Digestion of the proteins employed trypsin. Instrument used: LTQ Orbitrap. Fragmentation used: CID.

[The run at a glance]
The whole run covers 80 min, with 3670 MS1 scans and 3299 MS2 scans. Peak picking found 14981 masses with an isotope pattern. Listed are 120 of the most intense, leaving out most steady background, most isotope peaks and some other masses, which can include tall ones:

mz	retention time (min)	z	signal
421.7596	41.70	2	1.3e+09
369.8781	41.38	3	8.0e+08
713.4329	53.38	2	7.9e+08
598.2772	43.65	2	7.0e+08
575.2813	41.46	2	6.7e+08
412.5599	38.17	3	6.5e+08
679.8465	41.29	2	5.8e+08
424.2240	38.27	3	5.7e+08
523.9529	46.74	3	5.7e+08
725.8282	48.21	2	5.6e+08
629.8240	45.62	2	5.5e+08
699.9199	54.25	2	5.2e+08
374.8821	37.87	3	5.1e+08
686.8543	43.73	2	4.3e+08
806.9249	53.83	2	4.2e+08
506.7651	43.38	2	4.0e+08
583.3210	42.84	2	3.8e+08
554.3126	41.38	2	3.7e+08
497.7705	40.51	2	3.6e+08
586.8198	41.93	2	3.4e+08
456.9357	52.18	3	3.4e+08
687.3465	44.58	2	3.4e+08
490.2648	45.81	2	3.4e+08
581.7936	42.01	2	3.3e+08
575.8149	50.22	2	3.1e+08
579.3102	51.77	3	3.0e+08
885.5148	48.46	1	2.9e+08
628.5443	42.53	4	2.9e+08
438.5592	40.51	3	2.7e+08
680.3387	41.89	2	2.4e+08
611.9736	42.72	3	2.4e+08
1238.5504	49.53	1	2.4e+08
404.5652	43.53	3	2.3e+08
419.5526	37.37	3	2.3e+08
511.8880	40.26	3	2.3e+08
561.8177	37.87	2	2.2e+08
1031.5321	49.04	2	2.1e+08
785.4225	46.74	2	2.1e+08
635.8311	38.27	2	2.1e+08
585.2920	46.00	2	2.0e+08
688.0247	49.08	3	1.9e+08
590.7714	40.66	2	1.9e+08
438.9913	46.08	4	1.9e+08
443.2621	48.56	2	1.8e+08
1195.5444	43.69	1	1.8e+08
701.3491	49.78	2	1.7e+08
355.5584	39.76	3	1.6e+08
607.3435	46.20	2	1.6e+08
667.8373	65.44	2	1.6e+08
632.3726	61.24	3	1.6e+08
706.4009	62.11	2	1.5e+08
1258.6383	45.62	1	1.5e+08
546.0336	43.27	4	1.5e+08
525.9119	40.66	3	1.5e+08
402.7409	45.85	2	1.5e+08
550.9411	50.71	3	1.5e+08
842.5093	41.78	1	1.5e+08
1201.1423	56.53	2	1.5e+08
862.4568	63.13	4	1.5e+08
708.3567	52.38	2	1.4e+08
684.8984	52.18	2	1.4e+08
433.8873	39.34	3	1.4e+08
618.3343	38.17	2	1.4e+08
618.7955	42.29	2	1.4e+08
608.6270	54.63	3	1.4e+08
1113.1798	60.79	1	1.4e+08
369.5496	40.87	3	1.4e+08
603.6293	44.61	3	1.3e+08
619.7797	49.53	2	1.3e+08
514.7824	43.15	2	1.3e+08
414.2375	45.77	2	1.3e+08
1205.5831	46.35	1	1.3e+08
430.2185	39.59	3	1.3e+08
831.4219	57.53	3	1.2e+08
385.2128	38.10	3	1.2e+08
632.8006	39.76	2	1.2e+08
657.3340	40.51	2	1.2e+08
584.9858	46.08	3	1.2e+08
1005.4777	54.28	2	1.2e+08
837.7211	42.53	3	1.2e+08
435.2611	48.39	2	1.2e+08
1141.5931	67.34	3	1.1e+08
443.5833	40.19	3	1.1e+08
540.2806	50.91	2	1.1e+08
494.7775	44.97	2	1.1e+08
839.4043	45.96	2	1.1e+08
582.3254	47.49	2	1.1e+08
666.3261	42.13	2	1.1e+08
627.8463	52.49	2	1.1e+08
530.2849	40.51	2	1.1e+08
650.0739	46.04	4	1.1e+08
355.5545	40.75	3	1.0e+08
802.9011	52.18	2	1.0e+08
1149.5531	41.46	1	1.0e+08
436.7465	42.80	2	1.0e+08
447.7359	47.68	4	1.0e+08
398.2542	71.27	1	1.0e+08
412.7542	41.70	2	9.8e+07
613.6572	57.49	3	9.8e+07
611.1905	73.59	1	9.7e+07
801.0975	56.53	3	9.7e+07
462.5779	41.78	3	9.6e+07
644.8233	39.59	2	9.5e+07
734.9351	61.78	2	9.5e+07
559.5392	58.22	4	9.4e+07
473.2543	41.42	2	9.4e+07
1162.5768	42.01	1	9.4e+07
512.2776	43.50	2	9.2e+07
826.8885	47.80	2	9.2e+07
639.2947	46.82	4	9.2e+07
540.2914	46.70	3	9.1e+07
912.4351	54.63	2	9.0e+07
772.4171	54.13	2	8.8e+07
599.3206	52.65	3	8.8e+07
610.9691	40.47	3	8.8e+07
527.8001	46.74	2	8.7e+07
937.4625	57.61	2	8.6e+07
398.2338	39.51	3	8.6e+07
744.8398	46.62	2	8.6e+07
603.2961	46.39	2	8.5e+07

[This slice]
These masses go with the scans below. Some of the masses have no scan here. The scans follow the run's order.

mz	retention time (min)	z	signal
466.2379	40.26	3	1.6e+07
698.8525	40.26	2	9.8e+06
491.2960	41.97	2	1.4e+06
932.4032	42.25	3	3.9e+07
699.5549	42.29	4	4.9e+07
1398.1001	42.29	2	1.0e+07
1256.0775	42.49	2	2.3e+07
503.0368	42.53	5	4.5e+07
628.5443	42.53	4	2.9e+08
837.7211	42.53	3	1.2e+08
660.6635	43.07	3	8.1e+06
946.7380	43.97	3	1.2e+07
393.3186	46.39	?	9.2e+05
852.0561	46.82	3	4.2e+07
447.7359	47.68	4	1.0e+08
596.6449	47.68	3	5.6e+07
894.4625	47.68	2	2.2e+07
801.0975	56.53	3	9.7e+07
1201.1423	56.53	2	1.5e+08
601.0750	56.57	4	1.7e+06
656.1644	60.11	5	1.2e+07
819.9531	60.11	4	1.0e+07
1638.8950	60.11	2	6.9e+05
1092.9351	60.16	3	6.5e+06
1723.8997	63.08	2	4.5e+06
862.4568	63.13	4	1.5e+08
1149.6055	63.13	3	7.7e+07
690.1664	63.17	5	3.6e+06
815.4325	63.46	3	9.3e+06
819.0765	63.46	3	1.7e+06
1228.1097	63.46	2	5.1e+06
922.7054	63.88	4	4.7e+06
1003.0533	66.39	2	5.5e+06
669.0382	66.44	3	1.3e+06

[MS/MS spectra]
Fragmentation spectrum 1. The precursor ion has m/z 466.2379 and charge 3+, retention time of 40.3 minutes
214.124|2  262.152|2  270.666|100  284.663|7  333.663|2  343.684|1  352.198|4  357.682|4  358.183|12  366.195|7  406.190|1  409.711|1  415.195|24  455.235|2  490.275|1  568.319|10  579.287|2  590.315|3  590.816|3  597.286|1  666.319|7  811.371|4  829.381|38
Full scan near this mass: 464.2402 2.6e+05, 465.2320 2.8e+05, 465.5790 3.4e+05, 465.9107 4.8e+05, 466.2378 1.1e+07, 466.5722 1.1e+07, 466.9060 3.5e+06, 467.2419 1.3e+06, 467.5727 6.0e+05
Proposed peptide: SRNPIYSNNFGK
How sure: near certain
Ion assignments:
ion	m/z
y7	829.381
y7++	415.195
b3	358.183
b5	568.319
b5++	284.663
y6	666.319
b6++	366.195
y7-H2O	811.371
b6-NH3++	357.682
y6++	333.663
b4	455.235
y5	579.287
b7++	409.711
y7-H2O++	406.190
b10++	597.286

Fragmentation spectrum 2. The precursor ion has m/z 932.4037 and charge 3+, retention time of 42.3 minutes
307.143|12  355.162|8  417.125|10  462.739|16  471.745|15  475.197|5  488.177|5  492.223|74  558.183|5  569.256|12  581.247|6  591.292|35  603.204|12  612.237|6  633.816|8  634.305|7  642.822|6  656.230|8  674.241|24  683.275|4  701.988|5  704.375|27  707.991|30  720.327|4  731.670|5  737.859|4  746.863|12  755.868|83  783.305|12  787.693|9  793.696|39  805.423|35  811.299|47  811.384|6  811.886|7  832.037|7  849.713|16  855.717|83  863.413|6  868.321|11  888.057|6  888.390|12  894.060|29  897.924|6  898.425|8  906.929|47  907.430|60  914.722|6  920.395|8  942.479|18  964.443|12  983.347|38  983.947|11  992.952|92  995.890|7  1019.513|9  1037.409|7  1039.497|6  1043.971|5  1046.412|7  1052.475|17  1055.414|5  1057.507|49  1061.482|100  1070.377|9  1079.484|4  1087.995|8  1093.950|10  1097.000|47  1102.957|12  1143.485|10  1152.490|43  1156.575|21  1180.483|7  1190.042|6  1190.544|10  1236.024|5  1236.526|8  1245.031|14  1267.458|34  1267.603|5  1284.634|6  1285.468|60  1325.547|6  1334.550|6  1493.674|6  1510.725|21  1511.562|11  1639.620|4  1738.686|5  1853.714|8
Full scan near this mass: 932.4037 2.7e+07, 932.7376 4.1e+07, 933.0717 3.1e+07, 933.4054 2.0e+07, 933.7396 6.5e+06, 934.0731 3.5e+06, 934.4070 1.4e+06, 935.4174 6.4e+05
Proposed peptide: DDADWAHGDSSQPEQVDHTLVGQC[Carbamidomethyl]K
How sure: near certain
Ion assignments:
ion	m/z
y19++	1061.482
y18++	992.952
y13++	755.868
y23+++	855.717
y4	492.223
y16++ M+1	907.430
b12	1285.468
y9	1057.507
b7	811.299
y20++	1097.000
y16++	906.929
b21++	1152.490
b9	983.347
y7	805.423
y5	591.292
b12-H2O	1267.458
y24+++	894.060
y6	704.375
b6	674.241
y13	1510.725
y10	1156.575
y8	942.479
y19-H2O++	1052.475
y8-H2O++	462.739
y8++	471.745
b23++	1245.031
b20++	1102.957
b5	603.204
y13-H2O++	746.863
y2	307.143
a7	783.305
y17++	964.443
int(PEQVD)	569.256
y18-H2O++	983.947
b14	1511.562
b8	868.321
b20-H2O++	1093.950
b4	417.125
y21++ M+1	1190.544
b21-H2O++	1143.485
b10	1070.377
y16-H2O++ M+1	898.425
y20-H2O++	1087.995
int(QPE)	355.162
b17	1853.714
b23-NH3++	1236.526
b6-H2O	656.230
y11-H2O++	633.816
b19-H2O++	1037.409
b19++	1046.412
b18++	995.890
y22+++	832.037
y11-NH3++	634.305
y14-NH3++ M+1	811.886
y15++	863.413
y21++	1190.042
y16-H2O++	897.924
y14-NH3++	811.384
y11	1284.634
y9-H2O	1039.497
y11++	642.822
b16	1738.686
y4-NH3	475.197
int(DADW)	488.177
b23-H2O++	1236.024
y11-NH3	1267.603
b15	1639.620

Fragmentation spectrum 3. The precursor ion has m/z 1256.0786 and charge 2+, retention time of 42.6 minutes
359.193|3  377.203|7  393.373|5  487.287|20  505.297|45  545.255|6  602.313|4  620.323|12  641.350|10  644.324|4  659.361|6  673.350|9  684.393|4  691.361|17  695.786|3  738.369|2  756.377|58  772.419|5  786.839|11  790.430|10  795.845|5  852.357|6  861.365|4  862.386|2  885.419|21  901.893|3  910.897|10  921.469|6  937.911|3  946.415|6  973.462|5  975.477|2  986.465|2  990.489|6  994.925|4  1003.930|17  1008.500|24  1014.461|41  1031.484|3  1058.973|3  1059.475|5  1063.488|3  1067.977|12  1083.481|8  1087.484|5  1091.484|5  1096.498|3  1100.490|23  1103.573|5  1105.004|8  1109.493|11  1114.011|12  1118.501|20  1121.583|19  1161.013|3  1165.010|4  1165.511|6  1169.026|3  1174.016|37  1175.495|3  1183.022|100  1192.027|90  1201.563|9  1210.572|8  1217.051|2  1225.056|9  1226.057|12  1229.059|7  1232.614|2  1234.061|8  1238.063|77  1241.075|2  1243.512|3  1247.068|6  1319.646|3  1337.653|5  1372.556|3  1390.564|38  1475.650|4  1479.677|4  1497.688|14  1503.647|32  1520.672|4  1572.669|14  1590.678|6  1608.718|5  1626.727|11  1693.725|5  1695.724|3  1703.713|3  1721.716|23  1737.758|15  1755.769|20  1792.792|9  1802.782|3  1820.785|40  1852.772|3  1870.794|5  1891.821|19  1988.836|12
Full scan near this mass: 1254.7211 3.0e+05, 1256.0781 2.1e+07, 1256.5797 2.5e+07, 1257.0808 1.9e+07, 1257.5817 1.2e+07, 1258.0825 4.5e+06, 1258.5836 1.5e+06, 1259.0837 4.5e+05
Proposed peptide: FHTVRDEEC[Carbamidomethyl]SELSMVADKTEK
How sure: near certain
Ion assignments:
ion	m/z
b20++	1183.022
b6	756.377
y4	505.297
b8	1014.461
b15	1820.785
b11	1390.564
b20-H2O++	1174.016
b12	1503.647
y9	1008.500
b14	1721.716
b7	885.419
b19++	1118.501
y15	1755.769
y4-H2O	487.287
y10	1121.583
b16	1891.821
y6	691.361
b17++	1003.930
y15-H2O	1737.758
y13	1497.688
b13-H2O	1572.669
y19++	1114.011
b18++	1067.977
b17-H2O	1988.836
y5	620.323
b13-H2O++	786.839
b19-H2O++	1109.493
y14	1626.727
y7	790.430
b15++	910.897
b5	641.350
y6-H2O	673.350
a15	1792.792
y19-H2O++	1105.004
y3	377.203
b14-H2O++	852.357
b16++	946.415
b13	1590.678
y8	921.469
y9-H2O	990.489
parent-H2O++	1247.068
y12	1337.653
b18-H2O++ M+1	1059.475
y16	1870.794
y10-H2O	1103.573
y14-H2O	1608.718
b13++	795.845
y7-H2O	772.419
a14	1693.725
y5-H2O	602.313
y13-H2O	1479.677
a12	1475.650
b17-H2O++	994.925
b14++	861.365
y3-H2O	359.193
b10-H2O	1243.512
b15-H2O	1802.782
b18-H2O++	1058.973
b11++	695.786
b15-H2O++	901.893
y12-H2O	1319.646
y18++	1063.488
y16-H2O	1852.772
b16-NH3++	937.911
b14-H2O	1703.713
b11-H2O	1372.556
y11-H2O	1232.614
a8	986.465
b6-H2O	738.369

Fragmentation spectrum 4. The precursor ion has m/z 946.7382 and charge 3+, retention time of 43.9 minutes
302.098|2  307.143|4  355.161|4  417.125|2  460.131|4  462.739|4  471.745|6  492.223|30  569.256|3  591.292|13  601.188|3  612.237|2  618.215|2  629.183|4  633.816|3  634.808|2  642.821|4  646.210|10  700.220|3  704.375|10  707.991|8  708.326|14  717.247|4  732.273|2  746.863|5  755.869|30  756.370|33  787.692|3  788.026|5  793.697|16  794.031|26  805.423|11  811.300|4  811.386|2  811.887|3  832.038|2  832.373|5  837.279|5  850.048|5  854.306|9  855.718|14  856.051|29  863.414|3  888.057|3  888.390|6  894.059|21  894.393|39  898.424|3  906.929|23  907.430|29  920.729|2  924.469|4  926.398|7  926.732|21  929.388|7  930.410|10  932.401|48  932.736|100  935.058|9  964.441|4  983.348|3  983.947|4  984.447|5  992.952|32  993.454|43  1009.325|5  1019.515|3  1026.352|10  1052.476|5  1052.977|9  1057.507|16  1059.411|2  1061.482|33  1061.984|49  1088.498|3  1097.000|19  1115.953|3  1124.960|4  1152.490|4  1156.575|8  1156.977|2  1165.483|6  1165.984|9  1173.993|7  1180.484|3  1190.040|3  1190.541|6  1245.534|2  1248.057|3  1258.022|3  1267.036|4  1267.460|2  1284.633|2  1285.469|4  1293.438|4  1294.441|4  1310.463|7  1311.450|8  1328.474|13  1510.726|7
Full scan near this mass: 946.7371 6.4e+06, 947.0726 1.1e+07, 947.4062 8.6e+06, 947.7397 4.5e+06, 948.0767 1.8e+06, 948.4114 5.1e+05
Proposed peptide: no peptide assigned

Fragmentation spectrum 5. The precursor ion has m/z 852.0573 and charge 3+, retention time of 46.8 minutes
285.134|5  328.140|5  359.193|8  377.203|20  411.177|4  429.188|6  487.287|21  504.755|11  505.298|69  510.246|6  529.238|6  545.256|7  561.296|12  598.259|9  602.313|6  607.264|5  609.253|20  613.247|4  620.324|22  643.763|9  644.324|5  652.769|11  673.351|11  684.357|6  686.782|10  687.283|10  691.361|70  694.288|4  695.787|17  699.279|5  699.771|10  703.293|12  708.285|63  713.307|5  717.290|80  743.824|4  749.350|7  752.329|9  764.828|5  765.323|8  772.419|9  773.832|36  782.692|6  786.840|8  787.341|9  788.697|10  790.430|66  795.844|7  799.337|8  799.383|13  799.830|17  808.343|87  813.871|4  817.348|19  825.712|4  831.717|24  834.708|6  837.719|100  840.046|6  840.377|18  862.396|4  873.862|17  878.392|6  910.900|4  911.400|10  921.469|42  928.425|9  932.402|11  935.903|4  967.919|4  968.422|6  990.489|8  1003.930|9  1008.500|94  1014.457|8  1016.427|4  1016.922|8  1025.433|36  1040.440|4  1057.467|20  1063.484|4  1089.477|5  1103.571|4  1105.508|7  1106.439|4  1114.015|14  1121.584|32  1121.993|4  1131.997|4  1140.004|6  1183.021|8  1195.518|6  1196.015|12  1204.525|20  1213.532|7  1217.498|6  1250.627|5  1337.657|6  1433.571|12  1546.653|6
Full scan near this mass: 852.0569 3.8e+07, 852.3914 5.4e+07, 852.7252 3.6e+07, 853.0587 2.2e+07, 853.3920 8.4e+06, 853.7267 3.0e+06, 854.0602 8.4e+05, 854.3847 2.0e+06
Compared with scan 3, the neutral mass is about 43.01 Da heavier. Shared peaks include that scan's y6, y7, y8, y9, y10, y12, y18++ and y19++. Shifted by that mass: scan 3's b5 to 684.357, b6 to 799.383, b7 to 928.425, b8 to 1057.467, b11 to 1433.571.
Proposed peptide: [Carbamyl]-FHTVRDEEC[Carbamidomethyl]SELSMVADKTEK
How sure: likely
Ion assignments:
ion	m/z
y9	1008.500
b13-H2O++	808.343
b11++	717.290
y6	691.361
y4	505.298
y7	790.430
b11-H2O++	708.285
y8	921.469
b12++	773.832
b17++	1025.433
y10	1121.584
y5	620.324
y4-H2O	487.287
y3	377.203
b9++	609.253
b20++	1204.525
b8	1057.467
b13++	817.348
b14-H2O++	873.862
y19++	1114.015
b6	799.383
y10++	561.296
b20-NH3++	1196.015
b11	1433.571
b10++	652.769
y9++	504.755
y6-H2O	673.351
b15++	932.402
b7-NH3	911.400
y20+++	788.697
b7	928.425
b10-H2O++	643.763
y7-H2O	772.419
y9-H2O	990.489
y3-H2O	359.193
b17-NH3++	1016.922
b12-NH3++	765.323
y13++	749.350
y19-NH3++	1105.508
b4-H2O	510.246
b9	1217.498
b16++ M+1	968.422
y12	1337.657
y15++	878.392
b20-H2O++	1195.518
b5	684.357
b12	1546.653
b3	429.188
b8++	529.238
b19++	1140.004
y5-H2O	602.313
b12-H2O++	764.828
b18++	1089.477
y11	1250.627
b2	328.140
y18++	1063.484
y16++	935.903
b8-NH3	1040.440
b17-H2O++	1016.427
b16++	967.919
y10-H2O	1103.571
b3-H2O	411.177
y14++	813.871

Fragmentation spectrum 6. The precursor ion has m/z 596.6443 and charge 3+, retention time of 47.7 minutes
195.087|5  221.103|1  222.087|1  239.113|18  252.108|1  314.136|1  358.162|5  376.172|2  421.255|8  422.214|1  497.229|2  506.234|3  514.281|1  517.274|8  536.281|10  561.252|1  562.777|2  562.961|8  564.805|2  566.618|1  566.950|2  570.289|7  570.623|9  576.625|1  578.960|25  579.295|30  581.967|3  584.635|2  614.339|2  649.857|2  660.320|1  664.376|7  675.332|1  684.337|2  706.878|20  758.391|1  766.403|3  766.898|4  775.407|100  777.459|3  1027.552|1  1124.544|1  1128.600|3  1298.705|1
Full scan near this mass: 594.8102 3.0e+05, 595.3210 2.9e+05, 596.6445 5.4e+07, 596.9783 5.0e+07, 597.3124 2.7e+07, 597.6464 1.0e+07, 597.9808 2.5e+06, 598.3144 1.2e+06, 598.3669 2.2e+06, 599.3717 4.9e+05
Proposed peptide: THHNAVTSYLKDVFR
How sure: near certain
Ion assignments:
ion	m/z
y13++	775.407
y12++	706.878
b2	239.113
y4	536.281
y3	421.255
y14+++	562.961
y13+++	517.274
y5	664.376
b3-H2O	358.162
y13-NH3++	766.898
y6	777.459
y9	1128.600
b9++	506.234
y13-H2O++	766.403
b12++	684.337
y9++	564.805
b9-H2O++	497.229
y11++	649.857
b3	376.172
b10++	562.777
y10++	614.339
y11	1298.705
y8++	514.281
int(HN)	252.108
y8	1027.552
b6	660.320
b2-H2O	221.103
b5	561.252
b12-H2O++	675.332
int(HNAV)	422.214
b10	1124.544

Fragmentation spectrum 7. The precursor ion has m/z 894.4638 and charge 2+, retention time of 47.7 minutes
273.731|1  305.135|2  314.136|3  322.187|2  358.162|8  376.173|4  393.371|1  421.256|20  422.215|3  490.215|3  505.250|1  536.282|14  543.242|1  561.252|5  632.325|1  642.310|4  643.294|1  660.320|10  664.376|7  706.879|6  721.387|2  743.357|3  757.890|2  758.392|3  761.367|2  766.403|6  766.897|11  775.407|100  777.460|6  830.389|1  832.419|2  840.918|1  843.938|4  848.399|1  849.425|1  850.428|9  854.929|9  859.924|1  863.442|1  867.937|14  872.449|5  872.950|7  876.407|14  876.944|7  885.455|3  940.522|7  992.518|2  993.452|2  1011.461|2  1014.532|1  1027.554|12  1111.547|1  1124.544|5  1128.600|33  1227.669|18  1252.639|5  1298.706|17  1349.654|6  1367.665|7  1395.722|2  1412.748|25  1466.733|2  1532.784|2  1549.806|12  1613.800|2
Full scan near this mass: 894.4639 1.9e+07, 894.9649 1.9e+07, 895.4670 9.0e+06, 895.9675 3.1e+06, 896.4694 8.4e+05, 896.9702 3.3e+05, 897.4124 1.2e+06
Same neutral mass as scan 6, at another charge and at about the same time. Recurring here: that scan's y4, y5, y6, y8, y9, y11, y12++ and y13++.
Proposed peptide: THHNAVTSYLKDVFR
How sure: near certain
Ion assignments:
ion	m/z
y13++	775.407
y9	1128.600
y12	1412.748
y3	421.256
y10	1227.669
y11	1298.706
y4	536.282
y13	1549.806
y8	1027.554
y13-NH3++	766.897
b6	660.320
b3-H2O	358.162
b12	1367.665
y7	940.522
y5	664.376
y13-H2O++	766.403
y6	777.460
y12++	706.879
b12-H2O	1349.654
b5	561.252
b10	1124.544
b11	1252.639
y14++	843.938
b6-H2O	642.310
b3	376.173
b4	490.215
b7-H2O	743.357
int(HNAV)	422.215
parent-H2O++	885.455
b9	1011.461
b7	761.367
y12-NH3	1395.722
b14	1613.800
b9-H2O	993.452
y2	322.187
y13-NH3	1532.784
b13	1466.733
a6	632.325
b8	848.399
b5-H2O	543.242
b6-NH3	643.294
b8-H2O	830.389

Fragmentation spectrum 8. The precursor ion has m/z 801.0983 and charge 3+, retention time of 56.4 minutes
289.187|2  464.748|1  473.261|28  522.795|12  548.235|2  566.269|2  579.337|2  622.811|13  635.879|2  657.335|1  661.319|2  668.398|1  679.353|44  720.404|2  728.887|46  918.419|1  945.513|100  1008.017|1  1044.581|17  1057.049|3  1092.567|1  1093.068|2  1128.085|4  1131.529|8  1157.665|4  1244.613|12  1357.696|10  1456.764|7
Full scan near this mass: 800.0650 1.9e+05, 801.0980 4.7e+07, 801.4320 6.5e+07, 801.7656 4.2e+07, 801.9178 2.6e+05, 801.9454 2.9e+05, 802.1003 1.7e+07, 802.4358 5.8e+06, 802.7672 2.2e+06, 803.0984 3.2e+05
Proposed peptide: VFDGELQEGGVLIVPQNFAVAAK
How sure: very likely
Ion assignments:
ion	m/z
y9	945.513
y9++	473.261
y10	1044.581
b12	1244.613
y10++	522.795
b13	1357.696
b11	1131.529
b14	1456.764
y11	1157.665
b5	548.235
y7	720.404
y3	289.187
b6	661.319
y12++	635.879
y11++	579.337
int(PQNFAV)	657.335
y9-NH3++	464.748
b8	918.419

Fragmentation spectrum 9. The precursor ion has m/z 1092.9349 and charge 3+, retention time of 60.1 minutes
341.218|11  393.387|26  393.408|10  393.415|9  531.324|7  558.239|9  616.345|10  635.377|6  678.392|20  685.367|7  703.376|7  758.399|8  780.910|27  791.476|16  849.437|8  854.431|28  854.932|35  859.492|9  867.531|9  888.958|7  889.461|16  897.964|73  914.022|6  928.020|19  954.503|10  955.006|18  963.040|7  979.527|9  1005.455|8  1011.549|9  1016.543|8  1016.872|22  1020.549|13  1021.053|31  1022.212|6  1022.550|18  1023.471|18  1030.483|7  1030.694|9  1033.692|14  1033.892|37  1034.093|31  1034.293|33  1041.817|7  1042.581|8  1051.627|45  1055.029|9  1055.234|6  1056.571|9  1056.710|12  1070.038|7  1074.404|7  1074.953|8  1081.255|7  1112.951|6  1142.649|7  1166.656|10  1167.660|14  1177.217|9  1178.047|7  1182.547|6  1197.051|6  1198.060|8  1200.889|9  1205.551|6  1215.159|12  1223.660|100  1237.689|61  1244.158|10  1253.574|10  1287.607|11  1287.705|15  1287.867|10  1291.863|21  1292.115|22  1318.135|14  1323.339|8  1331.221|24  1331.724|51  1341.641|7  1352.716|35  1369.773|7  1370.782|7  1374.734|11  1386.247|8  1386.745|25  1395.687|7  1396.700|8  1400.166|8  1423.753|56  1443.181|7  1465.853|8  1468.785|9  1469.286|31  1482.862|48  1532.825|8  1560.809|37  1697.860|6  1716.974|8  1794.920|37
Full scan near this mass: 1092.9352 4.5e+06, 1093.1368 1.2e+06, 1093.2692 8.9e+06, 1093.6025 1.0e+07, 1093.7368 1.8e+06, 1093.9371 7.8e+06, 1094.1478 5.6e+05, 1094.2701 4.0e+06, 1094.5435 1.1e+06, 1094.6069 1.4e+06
Proposed peptide: IVQFQSKPNTILLPHHADADFLLFVLSGR
How sure: near certain
Ion assignments:
ion	m/z
y22++	1223.660
y16++	897.964
y11	1237.689
y13	1423.753
y24++ M+1	1331.724
b13	1482.862
y9	1051.627
y14	1560.809
y16	1794.920
y12	1352.716
y26++ M+1	1469.286
y14++	780.910
y25-NH3++	1386.745
y24++	1331.221
y6	678.392
y17++ M+1	955.006
y27+++ M+1	1022.550
y7	791.476
y16-NH3++	889.461
y23++	1287.705
y10 M+1	1167.660
b18++	1020.549
y22-NH3++	1215.159
b3	341.218
y10	1166.656
y17++	954.503
b5	616.345
b18-H2O++	1011.549
y26++	1468.785
y26+++	979.527
int(PHHAD)	558.239
b13-NH3	1465.853
b15	1716.974
y25-H2O++	1386.247
y15++	849.437
y27++	1532.825
b12 M+1	1370.782
b17++	963.040
b6-H2O	685.367
y16-H2O++	888.958
b6	703.376
y5	531.324
b12	1369.773
y27+++	1022.212
y15	1697.860
y28+++	1055.234

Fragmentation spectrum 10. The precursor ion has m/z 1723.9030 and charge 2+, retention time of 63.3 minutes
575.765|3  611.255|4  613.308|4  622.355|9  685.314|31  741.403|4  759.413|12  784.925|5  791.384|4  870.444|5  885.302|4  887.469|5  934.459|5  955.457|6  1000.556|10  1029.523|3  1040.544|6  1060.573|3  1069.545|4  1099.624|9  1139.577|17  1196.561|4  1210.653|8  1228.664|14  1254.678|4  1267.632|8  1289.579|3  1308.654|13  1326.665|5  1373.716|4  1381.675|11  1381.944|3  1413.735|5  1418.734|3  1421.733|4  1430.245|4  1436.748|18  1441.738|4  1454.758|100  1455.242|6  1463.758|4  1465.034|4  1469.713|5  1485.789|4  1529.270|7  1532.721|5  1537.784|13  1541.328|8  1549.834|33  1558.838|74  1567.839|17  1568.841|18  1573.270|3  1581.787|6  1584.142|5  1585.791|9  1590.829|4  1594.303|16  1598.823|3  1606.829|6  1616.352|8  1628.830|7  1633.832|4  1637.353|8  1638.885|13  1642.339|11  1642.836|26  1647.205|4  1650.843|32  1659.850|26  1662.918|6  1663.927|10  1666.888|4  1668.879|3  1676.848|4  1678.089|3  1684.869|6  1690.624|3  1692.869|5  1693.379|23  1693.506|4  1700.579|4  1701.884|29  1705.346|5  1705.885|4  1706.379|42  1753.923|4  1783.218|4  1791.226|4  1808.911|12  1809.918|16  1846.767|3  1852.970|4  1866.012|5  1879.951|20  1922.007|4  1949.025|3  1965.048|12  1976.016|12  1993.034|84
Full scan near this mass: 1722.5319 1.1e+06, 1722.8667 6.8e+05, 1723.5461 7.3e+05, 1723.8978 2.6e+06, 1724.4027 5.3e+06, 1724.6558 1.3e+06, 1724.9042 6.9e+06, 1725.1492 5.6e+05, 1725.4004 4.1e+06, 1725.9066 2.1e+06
Proposed peptide: TNDRPSIGNLAGANSLLNALPEEVIQHTFNLK
How sure: near certain
Ion assignments:
ion	m/z
y12	1454.758
b20	1993.034
y29++	1558.838
y13-H2O	1549.834
b31++	1650.843
b31-NH3++ M+1	1642.836
b19	1879.951
y12-H2O	1436.748
y13 M+1	1568.841
y13	1567.839
b11	1139.577
b18 M+1	1809.918
b30++	1594.303
y10	1228.664
y14	1638.885
y6	759.413
b20-NH3	1976.016
b18	1808.911
a20	1965.048
b31-NH3++	1642.339
b14	1381.675
y8	1000.556
y5	622.355
b30-NH3++	1585.791
y9	1099.624
y10-H2O	1210.653
y30++	1616.352
b13	1267.632
b16	1581.787
b9	955.457
b28-NH3++	1455.242
y7	887.469
y16	1866.012
y7-NH3	870.444
y6-H2O	741.403
b17-H2O	1676.848
b28++	1463.758

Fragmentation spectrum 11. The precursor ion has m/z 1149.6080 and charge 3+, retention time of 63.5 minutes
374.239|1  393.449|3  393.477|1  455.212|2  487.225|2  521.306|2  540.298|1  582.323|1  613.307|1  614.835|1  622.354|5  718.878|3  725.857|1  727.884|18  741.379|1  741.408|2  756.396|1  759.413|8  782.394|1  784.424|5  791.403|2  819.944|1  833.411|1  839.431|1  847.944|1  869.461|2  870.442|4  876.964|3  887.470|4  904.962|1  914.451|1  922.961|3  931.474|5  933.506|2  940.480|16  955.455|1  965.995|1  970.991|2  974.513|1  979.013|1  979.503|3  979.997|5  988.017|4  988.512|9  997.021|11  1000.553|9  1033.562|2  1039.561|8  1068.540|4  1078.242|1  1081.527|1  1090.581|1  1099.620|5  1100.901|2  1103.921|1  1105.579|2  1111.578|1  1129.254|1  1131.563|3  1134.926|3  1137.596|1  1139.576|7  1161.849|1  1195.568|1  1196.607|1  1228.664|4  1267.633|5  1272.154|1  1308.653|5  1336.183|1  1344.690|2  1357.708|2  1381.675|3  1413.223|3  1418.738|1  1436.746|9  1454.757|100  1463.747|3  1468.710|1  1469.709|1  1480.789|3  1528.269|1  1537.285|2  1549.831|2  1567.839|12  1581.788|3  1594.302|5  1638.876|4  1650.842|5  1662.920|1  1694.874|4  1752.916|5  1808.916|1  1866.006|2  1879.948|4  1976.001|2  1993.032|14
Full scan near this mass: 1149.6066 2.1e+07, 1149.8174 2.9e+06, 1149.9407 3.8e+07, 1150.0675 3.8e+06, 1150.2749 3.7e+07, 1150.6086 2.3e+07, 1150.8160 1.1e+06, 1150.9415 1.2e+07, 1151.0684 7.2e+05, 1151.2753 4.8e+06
Same neutral mass as scan 10, at another charge and at about the same time. Recurring here: that scan's y7, y8, y9, y10, y12, y13, y14 and y16.
Proposed peptide: TNDRPSIGNLAGANSLLNALPEEVIQHTFNLK
How sure: near certain
Ion assignments:
ion	m/z
y12	1454.757
y12++	727.884
b19++	940.480
b20	1993.032
y13	1567.839
b20++	997.021
b20-NH3++	988.512
y12-H2O	1436.746
y8	1000.553
y29+++	1039.561
y6	759.413
b11	1139.576
y9	1099.620
y15	1752.916
b19-H2O++	931.474
b13	1267.633
y13++	784.424
b31++	1650.842
y5	622.354
b30++	1594.302
b20-H2O++	988.017
y7	887.470
y14	1638.876
b10	1068.540
b17	1694.874
b19	1879.948
y10	1228.664
y7-NH3	870.442
b27++	1413.223
b28++	1463.747
y28++	1480.789
y15++	876.964
y12-H2O++	718.878
b16	1581.788
b14	1381.675
y18++	1033.562
b29++	1537.285
y7-H2O	869.461
b4	487.225
y16	1866.006
y11	1357.708
y4	521.306
y6-H2O	741.408
b20-NH3	1976.001
y13-H2O	1549.831
b26++	1344.690
int(PEEV)	455.212
y16++	933.506
b16++	791.403
b26-NH3++	1336.183
b16-H2O++	782.394
a11	1111.578
b9	955.455
b18++	904.962
b17++	847.944
b12	1196.607
b17-NH3++	839.431
y10++	614.835
y3	374.239
y19++	1090.581
b15 M+1	1469.709
b25-NH3++	1272.154
y14++	819.944
b29-H2O++	1528.269
b15	1468.710
b18	1808.916
int(PSIGNL)	582.323
b15-H2O++	725.857

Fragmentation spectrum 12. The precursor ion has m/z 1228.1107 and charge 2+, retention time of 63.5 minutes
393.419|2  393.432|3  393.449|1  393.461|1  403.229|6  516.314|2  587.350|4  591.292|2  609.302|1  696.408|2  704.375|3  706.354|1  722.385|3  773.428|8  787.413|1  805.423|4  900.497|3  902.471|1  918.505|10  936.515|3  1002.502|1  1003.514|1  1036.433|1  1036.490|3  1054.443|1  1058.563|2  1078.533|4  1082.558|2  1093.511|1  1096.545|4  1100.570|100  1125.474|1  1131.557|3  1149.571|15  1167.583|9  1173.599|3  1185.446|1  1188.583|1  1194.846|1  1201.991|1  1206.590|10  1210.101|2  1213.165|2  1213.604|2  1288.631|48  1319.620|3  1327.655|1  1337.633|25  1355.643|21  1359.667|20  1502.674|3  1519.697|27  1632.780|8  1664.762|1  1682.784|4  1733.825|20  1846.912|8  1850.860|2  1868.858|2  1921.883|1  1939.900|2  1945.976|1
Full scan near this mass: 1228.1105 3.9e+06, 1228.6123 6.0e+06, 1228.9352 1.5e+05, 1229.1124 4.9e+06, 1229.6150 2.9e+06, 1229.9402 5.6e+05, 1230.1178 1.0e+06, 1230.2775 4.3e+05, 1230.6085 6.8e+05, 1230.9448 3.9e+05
Proposed peptide: FGSFAVITLC[Carbamidomethyl]AGMPTEWAIVER
How sure: near certain
Ion assignments:
ion	m/z
y9	1100.570
y11	1288.631
y13	1519.697
b13-H2O	1337.633
b13	1355.643
y12	1359.667
y15	1733.825
b11-H2O	1149.571
b9-H2O	918.505
b12-H2O	1206.590
b11	1167.583
y6	773.428
y14	1632.780
y16	1846.912
y3	403.229
b8-H2O	805.423
b16	1682.784
b10-H2O	1078.533
y5	587.350
b10	1096.545
b7	722.385
b9	936.515
y13-NH3	1502.674
b7-H2O	704.375
y4	516.314
b17	1868.858
b18	1939.900
b6-H2O	591.292
y10-H2O	1213.604
b17-H2O	1850.860
b6	609.302
b18-H2O	1921.883
y8	1003.514
b16-H2O	1664.762
y7	902.471
y17	1945.976
a13	1327.655

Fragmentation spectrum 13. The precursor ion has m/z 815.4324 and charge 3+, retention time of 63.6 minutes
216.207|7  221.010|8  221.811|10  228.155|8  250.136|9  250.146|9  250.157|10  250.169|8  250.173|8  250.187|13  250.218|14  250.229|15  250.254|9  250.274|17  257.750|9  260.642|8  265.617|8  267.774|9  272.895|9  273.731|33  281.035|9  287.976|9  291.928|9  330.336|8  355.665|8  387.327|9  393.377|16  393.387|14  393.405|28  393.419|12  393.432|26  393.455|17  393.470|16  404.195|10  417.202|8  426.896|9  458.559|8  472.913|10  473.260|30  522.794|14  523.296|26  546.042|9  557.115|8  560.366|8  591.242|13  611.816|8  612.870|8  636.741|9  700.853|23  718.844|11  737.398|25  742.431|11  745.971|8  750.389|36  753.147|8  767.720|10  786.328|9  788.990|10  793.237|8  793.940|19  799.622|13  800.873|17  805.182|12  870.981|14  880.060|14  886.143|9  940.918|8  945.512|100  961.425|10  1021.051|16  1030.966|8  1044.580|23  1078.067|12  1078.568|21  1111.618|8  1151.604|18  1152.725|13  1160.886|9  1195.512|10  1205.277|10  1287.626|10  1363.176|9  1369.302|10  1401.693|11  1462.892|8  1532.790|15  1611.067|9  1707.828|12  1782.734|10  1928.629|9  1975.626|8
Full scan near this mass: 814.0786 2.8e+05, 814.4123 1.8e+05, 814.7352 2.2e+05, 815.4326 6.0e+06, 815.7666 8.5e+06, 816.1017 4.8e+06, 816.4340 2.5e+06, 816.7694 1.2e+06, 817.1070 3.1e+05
Proposed peptide: [Carbamyl]-VFDGELQEGGVLIVPQNFAVAAK
How sure: long shot
Ion assignments:
ion	m/z
y9	945.512
y9++	473.260
y10	1044.580
y21++ M+1	1078.568
y22++	1151.604
y17++	870.981
y10++	522.794
b5	591.242
y21++	1078.067
y15++	742.431
b12	1287.626
b8	961.425

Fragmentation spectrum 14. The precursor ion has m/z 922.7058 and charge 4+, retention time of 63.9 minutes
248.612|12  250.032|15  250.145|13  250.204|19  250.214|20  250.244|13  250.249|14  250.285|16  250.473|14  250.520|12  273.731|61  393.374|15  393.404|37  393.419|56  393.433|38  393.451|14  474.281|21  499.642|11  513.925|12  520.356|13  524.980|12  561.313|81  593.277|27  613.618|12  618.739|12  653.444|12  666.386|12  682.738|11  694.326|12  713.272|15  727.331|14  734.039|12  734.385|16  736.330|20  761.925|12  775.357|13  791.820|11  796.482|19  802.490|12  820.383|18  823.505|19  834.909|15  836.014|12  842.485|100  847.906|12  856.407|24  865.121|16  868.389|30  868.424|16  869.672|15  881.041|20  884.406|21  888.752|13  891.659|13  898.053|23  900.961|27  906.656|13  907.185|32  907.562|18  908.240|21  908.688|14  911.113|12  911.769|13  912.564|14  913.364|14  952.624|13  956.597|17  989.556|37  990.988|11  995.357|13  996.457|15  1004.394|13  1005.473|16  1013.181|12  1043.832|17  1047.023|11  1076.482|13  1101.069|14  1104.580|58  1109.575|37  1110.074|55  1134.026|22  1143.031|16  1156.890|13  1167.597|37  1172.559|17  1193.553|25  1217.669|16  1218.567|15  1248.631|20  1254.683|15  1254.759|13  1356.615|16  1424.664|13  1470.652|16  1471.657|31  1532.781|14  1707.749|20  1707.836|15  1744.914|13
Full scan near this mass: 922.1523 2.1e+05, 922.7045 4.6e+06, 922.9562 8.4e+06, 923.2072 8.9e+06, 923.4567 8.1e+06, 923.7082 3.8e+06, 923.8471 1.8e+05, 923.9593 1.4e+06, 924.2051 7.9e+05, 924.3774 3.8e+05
Proposed peptide: [Carbamyl]-HNIGQTSSPDIYNPQAGSVTTATSLDFPALSWLR
How sure: long shot
Ion assignments:
ion	m/z
y7	842.485
y4	561.313
y9	1104.580
y21++ M+1	1110.074
y8	989.556
y21++	1109.575
b8	868.389
b5	593.277
b11	1193.553
y3	474.281
y10	1217.669
b13	1470.652
b12	1356.615
b19++	1005.473
b19-H2O++	996.457
y21-NH3++	1101.069
b14-H2O++	775.357
b6	694.326

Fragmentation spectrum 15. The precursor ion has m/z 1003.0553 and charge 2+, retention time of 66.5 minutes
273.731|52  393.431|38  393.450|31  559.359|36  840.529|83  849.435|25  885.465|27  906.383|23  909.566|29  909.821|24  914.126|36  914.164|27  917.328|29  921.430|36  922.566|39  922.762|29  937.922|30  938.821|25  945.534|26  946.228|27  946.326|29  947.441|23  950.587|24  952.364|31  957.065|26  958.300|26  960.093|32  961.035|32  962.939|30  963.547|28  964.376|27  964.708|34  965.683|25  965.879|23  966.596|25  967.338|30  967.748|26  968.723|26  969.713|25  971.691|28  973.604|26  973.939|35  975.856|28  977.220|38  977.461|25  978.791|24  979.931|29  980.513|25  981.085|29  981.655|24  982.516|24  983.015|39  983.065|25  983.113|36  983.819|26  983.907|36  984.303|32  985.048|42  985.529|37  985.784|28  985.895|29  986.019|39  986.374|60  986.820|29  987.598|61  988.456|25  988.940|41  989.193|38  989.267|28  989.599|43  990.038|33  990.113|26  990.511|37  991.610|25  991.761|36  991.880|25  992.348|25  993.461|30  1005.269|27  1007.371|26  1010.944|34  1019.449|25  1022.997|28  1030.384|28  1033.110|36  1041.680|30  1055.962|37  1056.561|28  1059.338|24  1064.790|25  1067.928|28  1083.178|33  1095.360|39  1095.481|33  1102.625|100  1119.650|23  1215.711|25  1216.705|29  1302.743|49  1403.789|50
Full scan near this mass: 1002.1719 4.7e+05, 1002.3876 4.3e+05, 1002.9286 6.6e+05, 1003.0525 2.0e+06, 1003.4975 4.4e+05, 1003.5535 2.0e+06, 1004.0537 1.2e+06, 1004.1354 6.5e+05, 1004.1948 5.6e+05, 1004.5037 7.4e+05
Proposed peptide: AGSITTATSLDFPALWLLK
How sure: very likely
Ion assignments:
ion	m/z
y9	1102.625
y7	840.529
y8	987.598
y12	1403.789
y11	1302.743
y4	559.359
y10 M+1	1216.705
b10-H2O	885.465
y10	1215.711

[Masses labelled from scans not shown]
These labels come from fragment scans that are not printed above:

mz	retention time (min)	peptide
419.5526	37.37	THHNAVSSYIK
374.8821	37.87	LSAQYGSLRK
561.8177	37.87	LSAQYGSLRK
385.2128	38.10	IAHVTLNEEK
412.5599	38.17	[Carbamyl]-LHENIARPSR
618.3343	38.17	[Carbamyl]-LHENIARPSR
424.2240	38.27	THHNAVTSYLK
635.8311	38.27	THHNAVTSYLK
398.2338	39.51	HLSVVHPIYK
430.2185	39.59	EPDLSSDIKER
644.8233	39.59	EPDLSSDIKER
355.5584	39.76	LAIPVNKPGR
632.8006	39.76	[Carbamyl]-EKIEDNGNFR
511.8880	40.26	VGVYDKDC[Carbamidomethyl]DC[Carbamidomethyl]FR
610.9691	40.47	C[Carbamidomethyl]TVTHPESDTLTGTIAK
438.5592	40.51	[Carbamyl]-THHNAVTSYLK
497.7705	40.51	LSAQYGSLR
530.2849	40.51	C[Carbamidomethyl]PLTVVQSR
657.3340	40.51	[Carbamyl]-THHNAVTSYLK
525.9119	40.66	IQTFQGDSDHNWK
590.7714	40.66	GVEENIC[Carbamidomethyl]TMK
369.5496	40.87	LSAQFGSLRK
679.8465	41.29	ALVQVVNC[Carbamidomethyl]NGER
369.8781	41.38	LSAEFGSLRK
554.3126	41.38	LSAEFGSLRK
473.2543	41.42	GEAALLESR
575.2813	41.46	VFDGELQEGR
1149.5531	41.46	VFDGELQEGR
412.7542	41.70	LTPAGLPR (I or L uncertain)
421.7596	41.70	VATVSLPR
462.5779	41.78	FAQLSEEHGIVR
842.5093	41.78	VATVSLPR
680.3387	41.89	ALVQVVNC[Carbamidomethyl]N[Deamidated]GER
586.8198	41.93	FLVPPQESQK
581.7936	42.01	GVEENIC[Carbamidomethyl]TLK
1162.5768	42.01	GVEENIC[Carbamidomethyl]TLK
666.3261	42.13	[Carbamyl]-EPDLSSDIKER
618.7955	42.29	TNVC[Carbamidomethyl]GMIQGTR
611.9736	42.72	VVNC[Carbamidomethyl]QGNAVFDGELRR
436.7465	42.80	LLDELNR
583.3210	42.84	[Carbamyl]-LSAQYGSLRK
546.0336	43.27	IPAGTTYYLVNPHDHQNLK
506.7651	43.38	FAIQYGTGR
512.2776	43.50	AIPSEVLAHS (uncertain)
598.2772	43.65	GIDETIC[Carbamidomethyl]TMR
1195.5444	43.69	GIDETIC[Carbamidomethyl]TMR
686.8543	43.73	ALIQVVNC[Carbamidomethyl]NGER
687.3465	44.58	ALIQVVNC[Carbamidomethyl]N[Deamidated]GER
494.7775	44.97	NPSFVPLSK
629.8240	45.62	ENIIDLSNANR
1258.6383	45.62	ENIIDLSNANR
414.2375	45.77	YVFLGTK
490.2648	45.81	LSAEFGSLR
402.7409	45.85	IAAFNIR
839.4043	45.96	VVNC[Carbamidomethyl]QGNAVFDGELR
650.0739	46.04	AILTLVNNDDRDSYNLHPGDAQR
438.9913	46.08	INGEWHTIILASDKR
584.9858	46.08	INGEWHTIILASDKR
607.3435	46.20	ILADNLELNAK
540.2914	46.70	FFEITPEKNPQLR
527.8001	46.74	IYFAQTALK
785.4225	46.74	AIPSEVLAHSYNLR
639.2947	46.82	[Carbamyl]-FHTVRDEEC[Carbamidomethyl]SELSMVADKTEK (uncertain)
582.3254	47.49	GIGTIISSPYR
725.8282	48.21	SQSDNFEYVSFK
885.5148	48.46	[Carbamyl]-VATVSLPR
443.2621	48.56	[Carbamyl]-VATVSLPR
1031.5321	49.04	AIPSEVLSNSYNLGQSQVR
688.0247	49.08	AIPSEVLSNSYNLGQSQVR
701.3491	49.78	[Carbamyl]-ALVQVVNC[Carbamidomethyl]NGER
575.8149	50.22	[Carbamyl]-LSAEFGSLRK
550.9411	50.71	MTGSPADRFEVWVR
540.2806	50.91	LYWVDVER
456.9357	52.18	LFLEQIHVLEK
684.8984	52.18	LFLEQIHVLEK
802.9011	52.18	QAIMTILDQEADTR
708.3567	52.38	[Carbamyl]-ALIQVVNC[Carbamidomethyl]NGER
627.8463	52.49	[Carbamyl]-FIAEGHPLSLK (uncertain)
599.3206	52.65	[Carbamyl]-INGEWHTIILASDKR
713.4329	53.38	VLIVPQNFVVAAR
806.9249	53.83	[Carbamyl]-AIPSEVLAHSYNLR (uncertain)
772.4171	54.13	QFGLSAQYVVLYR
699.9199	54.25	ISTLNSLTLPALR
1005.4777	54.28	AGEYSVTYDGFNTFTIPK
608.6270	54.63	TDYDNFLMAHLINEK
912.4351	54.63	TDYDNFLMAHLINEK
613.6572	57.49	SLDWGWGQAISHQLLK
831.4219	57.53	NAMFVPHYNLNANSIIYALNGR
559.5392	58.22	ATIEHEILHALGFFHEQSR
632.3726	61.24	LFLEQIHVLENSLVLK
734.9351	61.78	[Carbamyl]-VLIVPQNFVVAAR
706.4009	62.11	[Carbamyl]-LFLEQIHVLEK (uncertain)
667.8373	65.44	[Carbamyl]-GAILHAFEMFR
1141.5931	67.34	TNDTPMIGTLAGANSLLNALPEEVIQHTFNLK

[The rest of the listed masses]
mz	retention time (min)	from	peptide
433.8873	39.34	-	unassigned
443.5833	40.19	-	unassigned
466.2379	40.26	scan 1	SRNPIYSNNFGK
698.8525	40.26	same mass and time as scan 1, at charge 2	SRNPIYSNNFGK
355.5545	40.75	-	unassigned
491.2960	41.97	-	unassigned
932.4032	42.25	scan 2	DDADWAHGDSSQPEQVDHTLVGQC[Carbamidomethyl]K
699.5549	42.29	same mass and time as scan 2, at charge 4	DDADWAHGDSSQPEQVDHTLVGQC[Carbamidomethyl]K
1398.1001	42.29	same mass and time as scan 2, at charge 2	DDADWAHGDSSQPEQVDHTLVGQC[Carbamidomethyl]K
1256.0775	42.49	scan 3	FHTVRDEEC[Carbamidomethyl]SELSMVADKTEK
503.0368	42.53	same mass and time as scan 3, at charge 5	FHTVRDEEC[Carbamidomethyl]SELSMVADKTEK
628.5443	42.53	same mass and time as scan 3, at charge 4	FHTVRDEEC[Carbamidomethyl]SELSMVADKTEK
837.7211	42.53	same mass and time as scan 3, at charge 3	FHTVRDEEC[Carbamidomethyl]SELSMVADKTEK
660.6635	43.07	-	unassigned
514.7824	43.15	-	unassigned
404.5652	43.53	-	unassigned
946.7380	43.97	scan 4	unassigned
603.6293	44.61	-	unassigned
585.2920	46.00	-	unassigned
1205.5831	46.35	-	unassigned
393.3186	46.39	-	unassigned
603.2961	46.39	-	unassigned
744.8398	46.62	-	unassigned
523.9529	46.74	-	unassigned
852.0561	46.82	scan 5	[Carbamyl]-FHTVRDEEC[Carbamidomethyl]SELSMVADKTEK (uncertain)
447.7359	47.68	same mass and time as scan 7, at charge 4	THHNAVTSYLKDVFR
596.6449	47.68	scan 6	THHNAVTSYLKDVFR
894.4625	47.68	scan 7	THHNAVTSYLKDVFR
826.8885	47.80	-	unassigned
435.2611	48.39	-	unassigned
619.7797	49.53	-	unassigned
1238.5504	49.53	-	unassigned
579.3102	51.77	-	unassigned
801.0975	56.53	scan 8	VFDGELQEGGVLIVPQNFAVAAK
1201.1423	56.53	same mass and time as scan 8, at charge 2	VFDGELQEGGVLIVPQNFAVAAK
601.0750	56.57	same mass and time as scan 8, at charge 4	VFDGELQEGGVLIVPQNFAVAAK
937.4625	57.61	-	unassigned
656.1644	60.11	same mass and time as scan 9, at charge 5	IVQFQSKPNTILLPHHADADFLLFVLSGR
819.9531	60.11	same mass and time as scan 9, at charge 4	IVQFQSKPNTILLPHHADADFLLFVLSGR
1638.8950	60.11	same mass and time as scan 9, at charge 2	IVQFQSKPNTILLPHHADADFLLFVLSGR
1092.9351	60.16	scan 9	IVQFQSKPNTILLPHHADADFLLFVLSGR
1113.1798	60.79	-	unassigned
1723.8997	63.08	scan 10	TNDRPSIGNLAGANSLLNALPEEVIQHTFNLK
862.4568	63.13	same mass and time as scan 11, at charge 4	TNDRPSIGNLAGANSLLNALPEEVIQHTFNLK
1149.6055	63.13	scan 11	TNDRPSIGNLAGANSLLNALPEEVIQHTFNLK
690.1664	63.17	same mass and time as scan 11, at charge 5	TNDRPSIGNLAGANSLLNALPEEVIQHTFNLK
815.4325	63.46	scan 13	[Carbamyl]-VFDGELQEGGVLIVPQNFAVAAK (only a guess)
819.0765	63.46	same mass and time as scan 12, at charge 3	FGSFAVITLC[Carbamidomethyl]AGMPTEWAIVER
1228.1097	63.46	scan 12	FGSFAVITLC[Carbamidomethyl]AGMPTEWAIVER
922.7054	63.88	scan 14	[Carbamyl]-HNIGQTSSPDIYNPQAGSVTTATSLDFPALSWLR (only a guess)
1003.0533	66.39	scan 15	AGSITTATSLDFPALWLLK
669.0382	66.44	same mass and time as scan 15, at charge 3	AGSITTATSLDFPALWLLK
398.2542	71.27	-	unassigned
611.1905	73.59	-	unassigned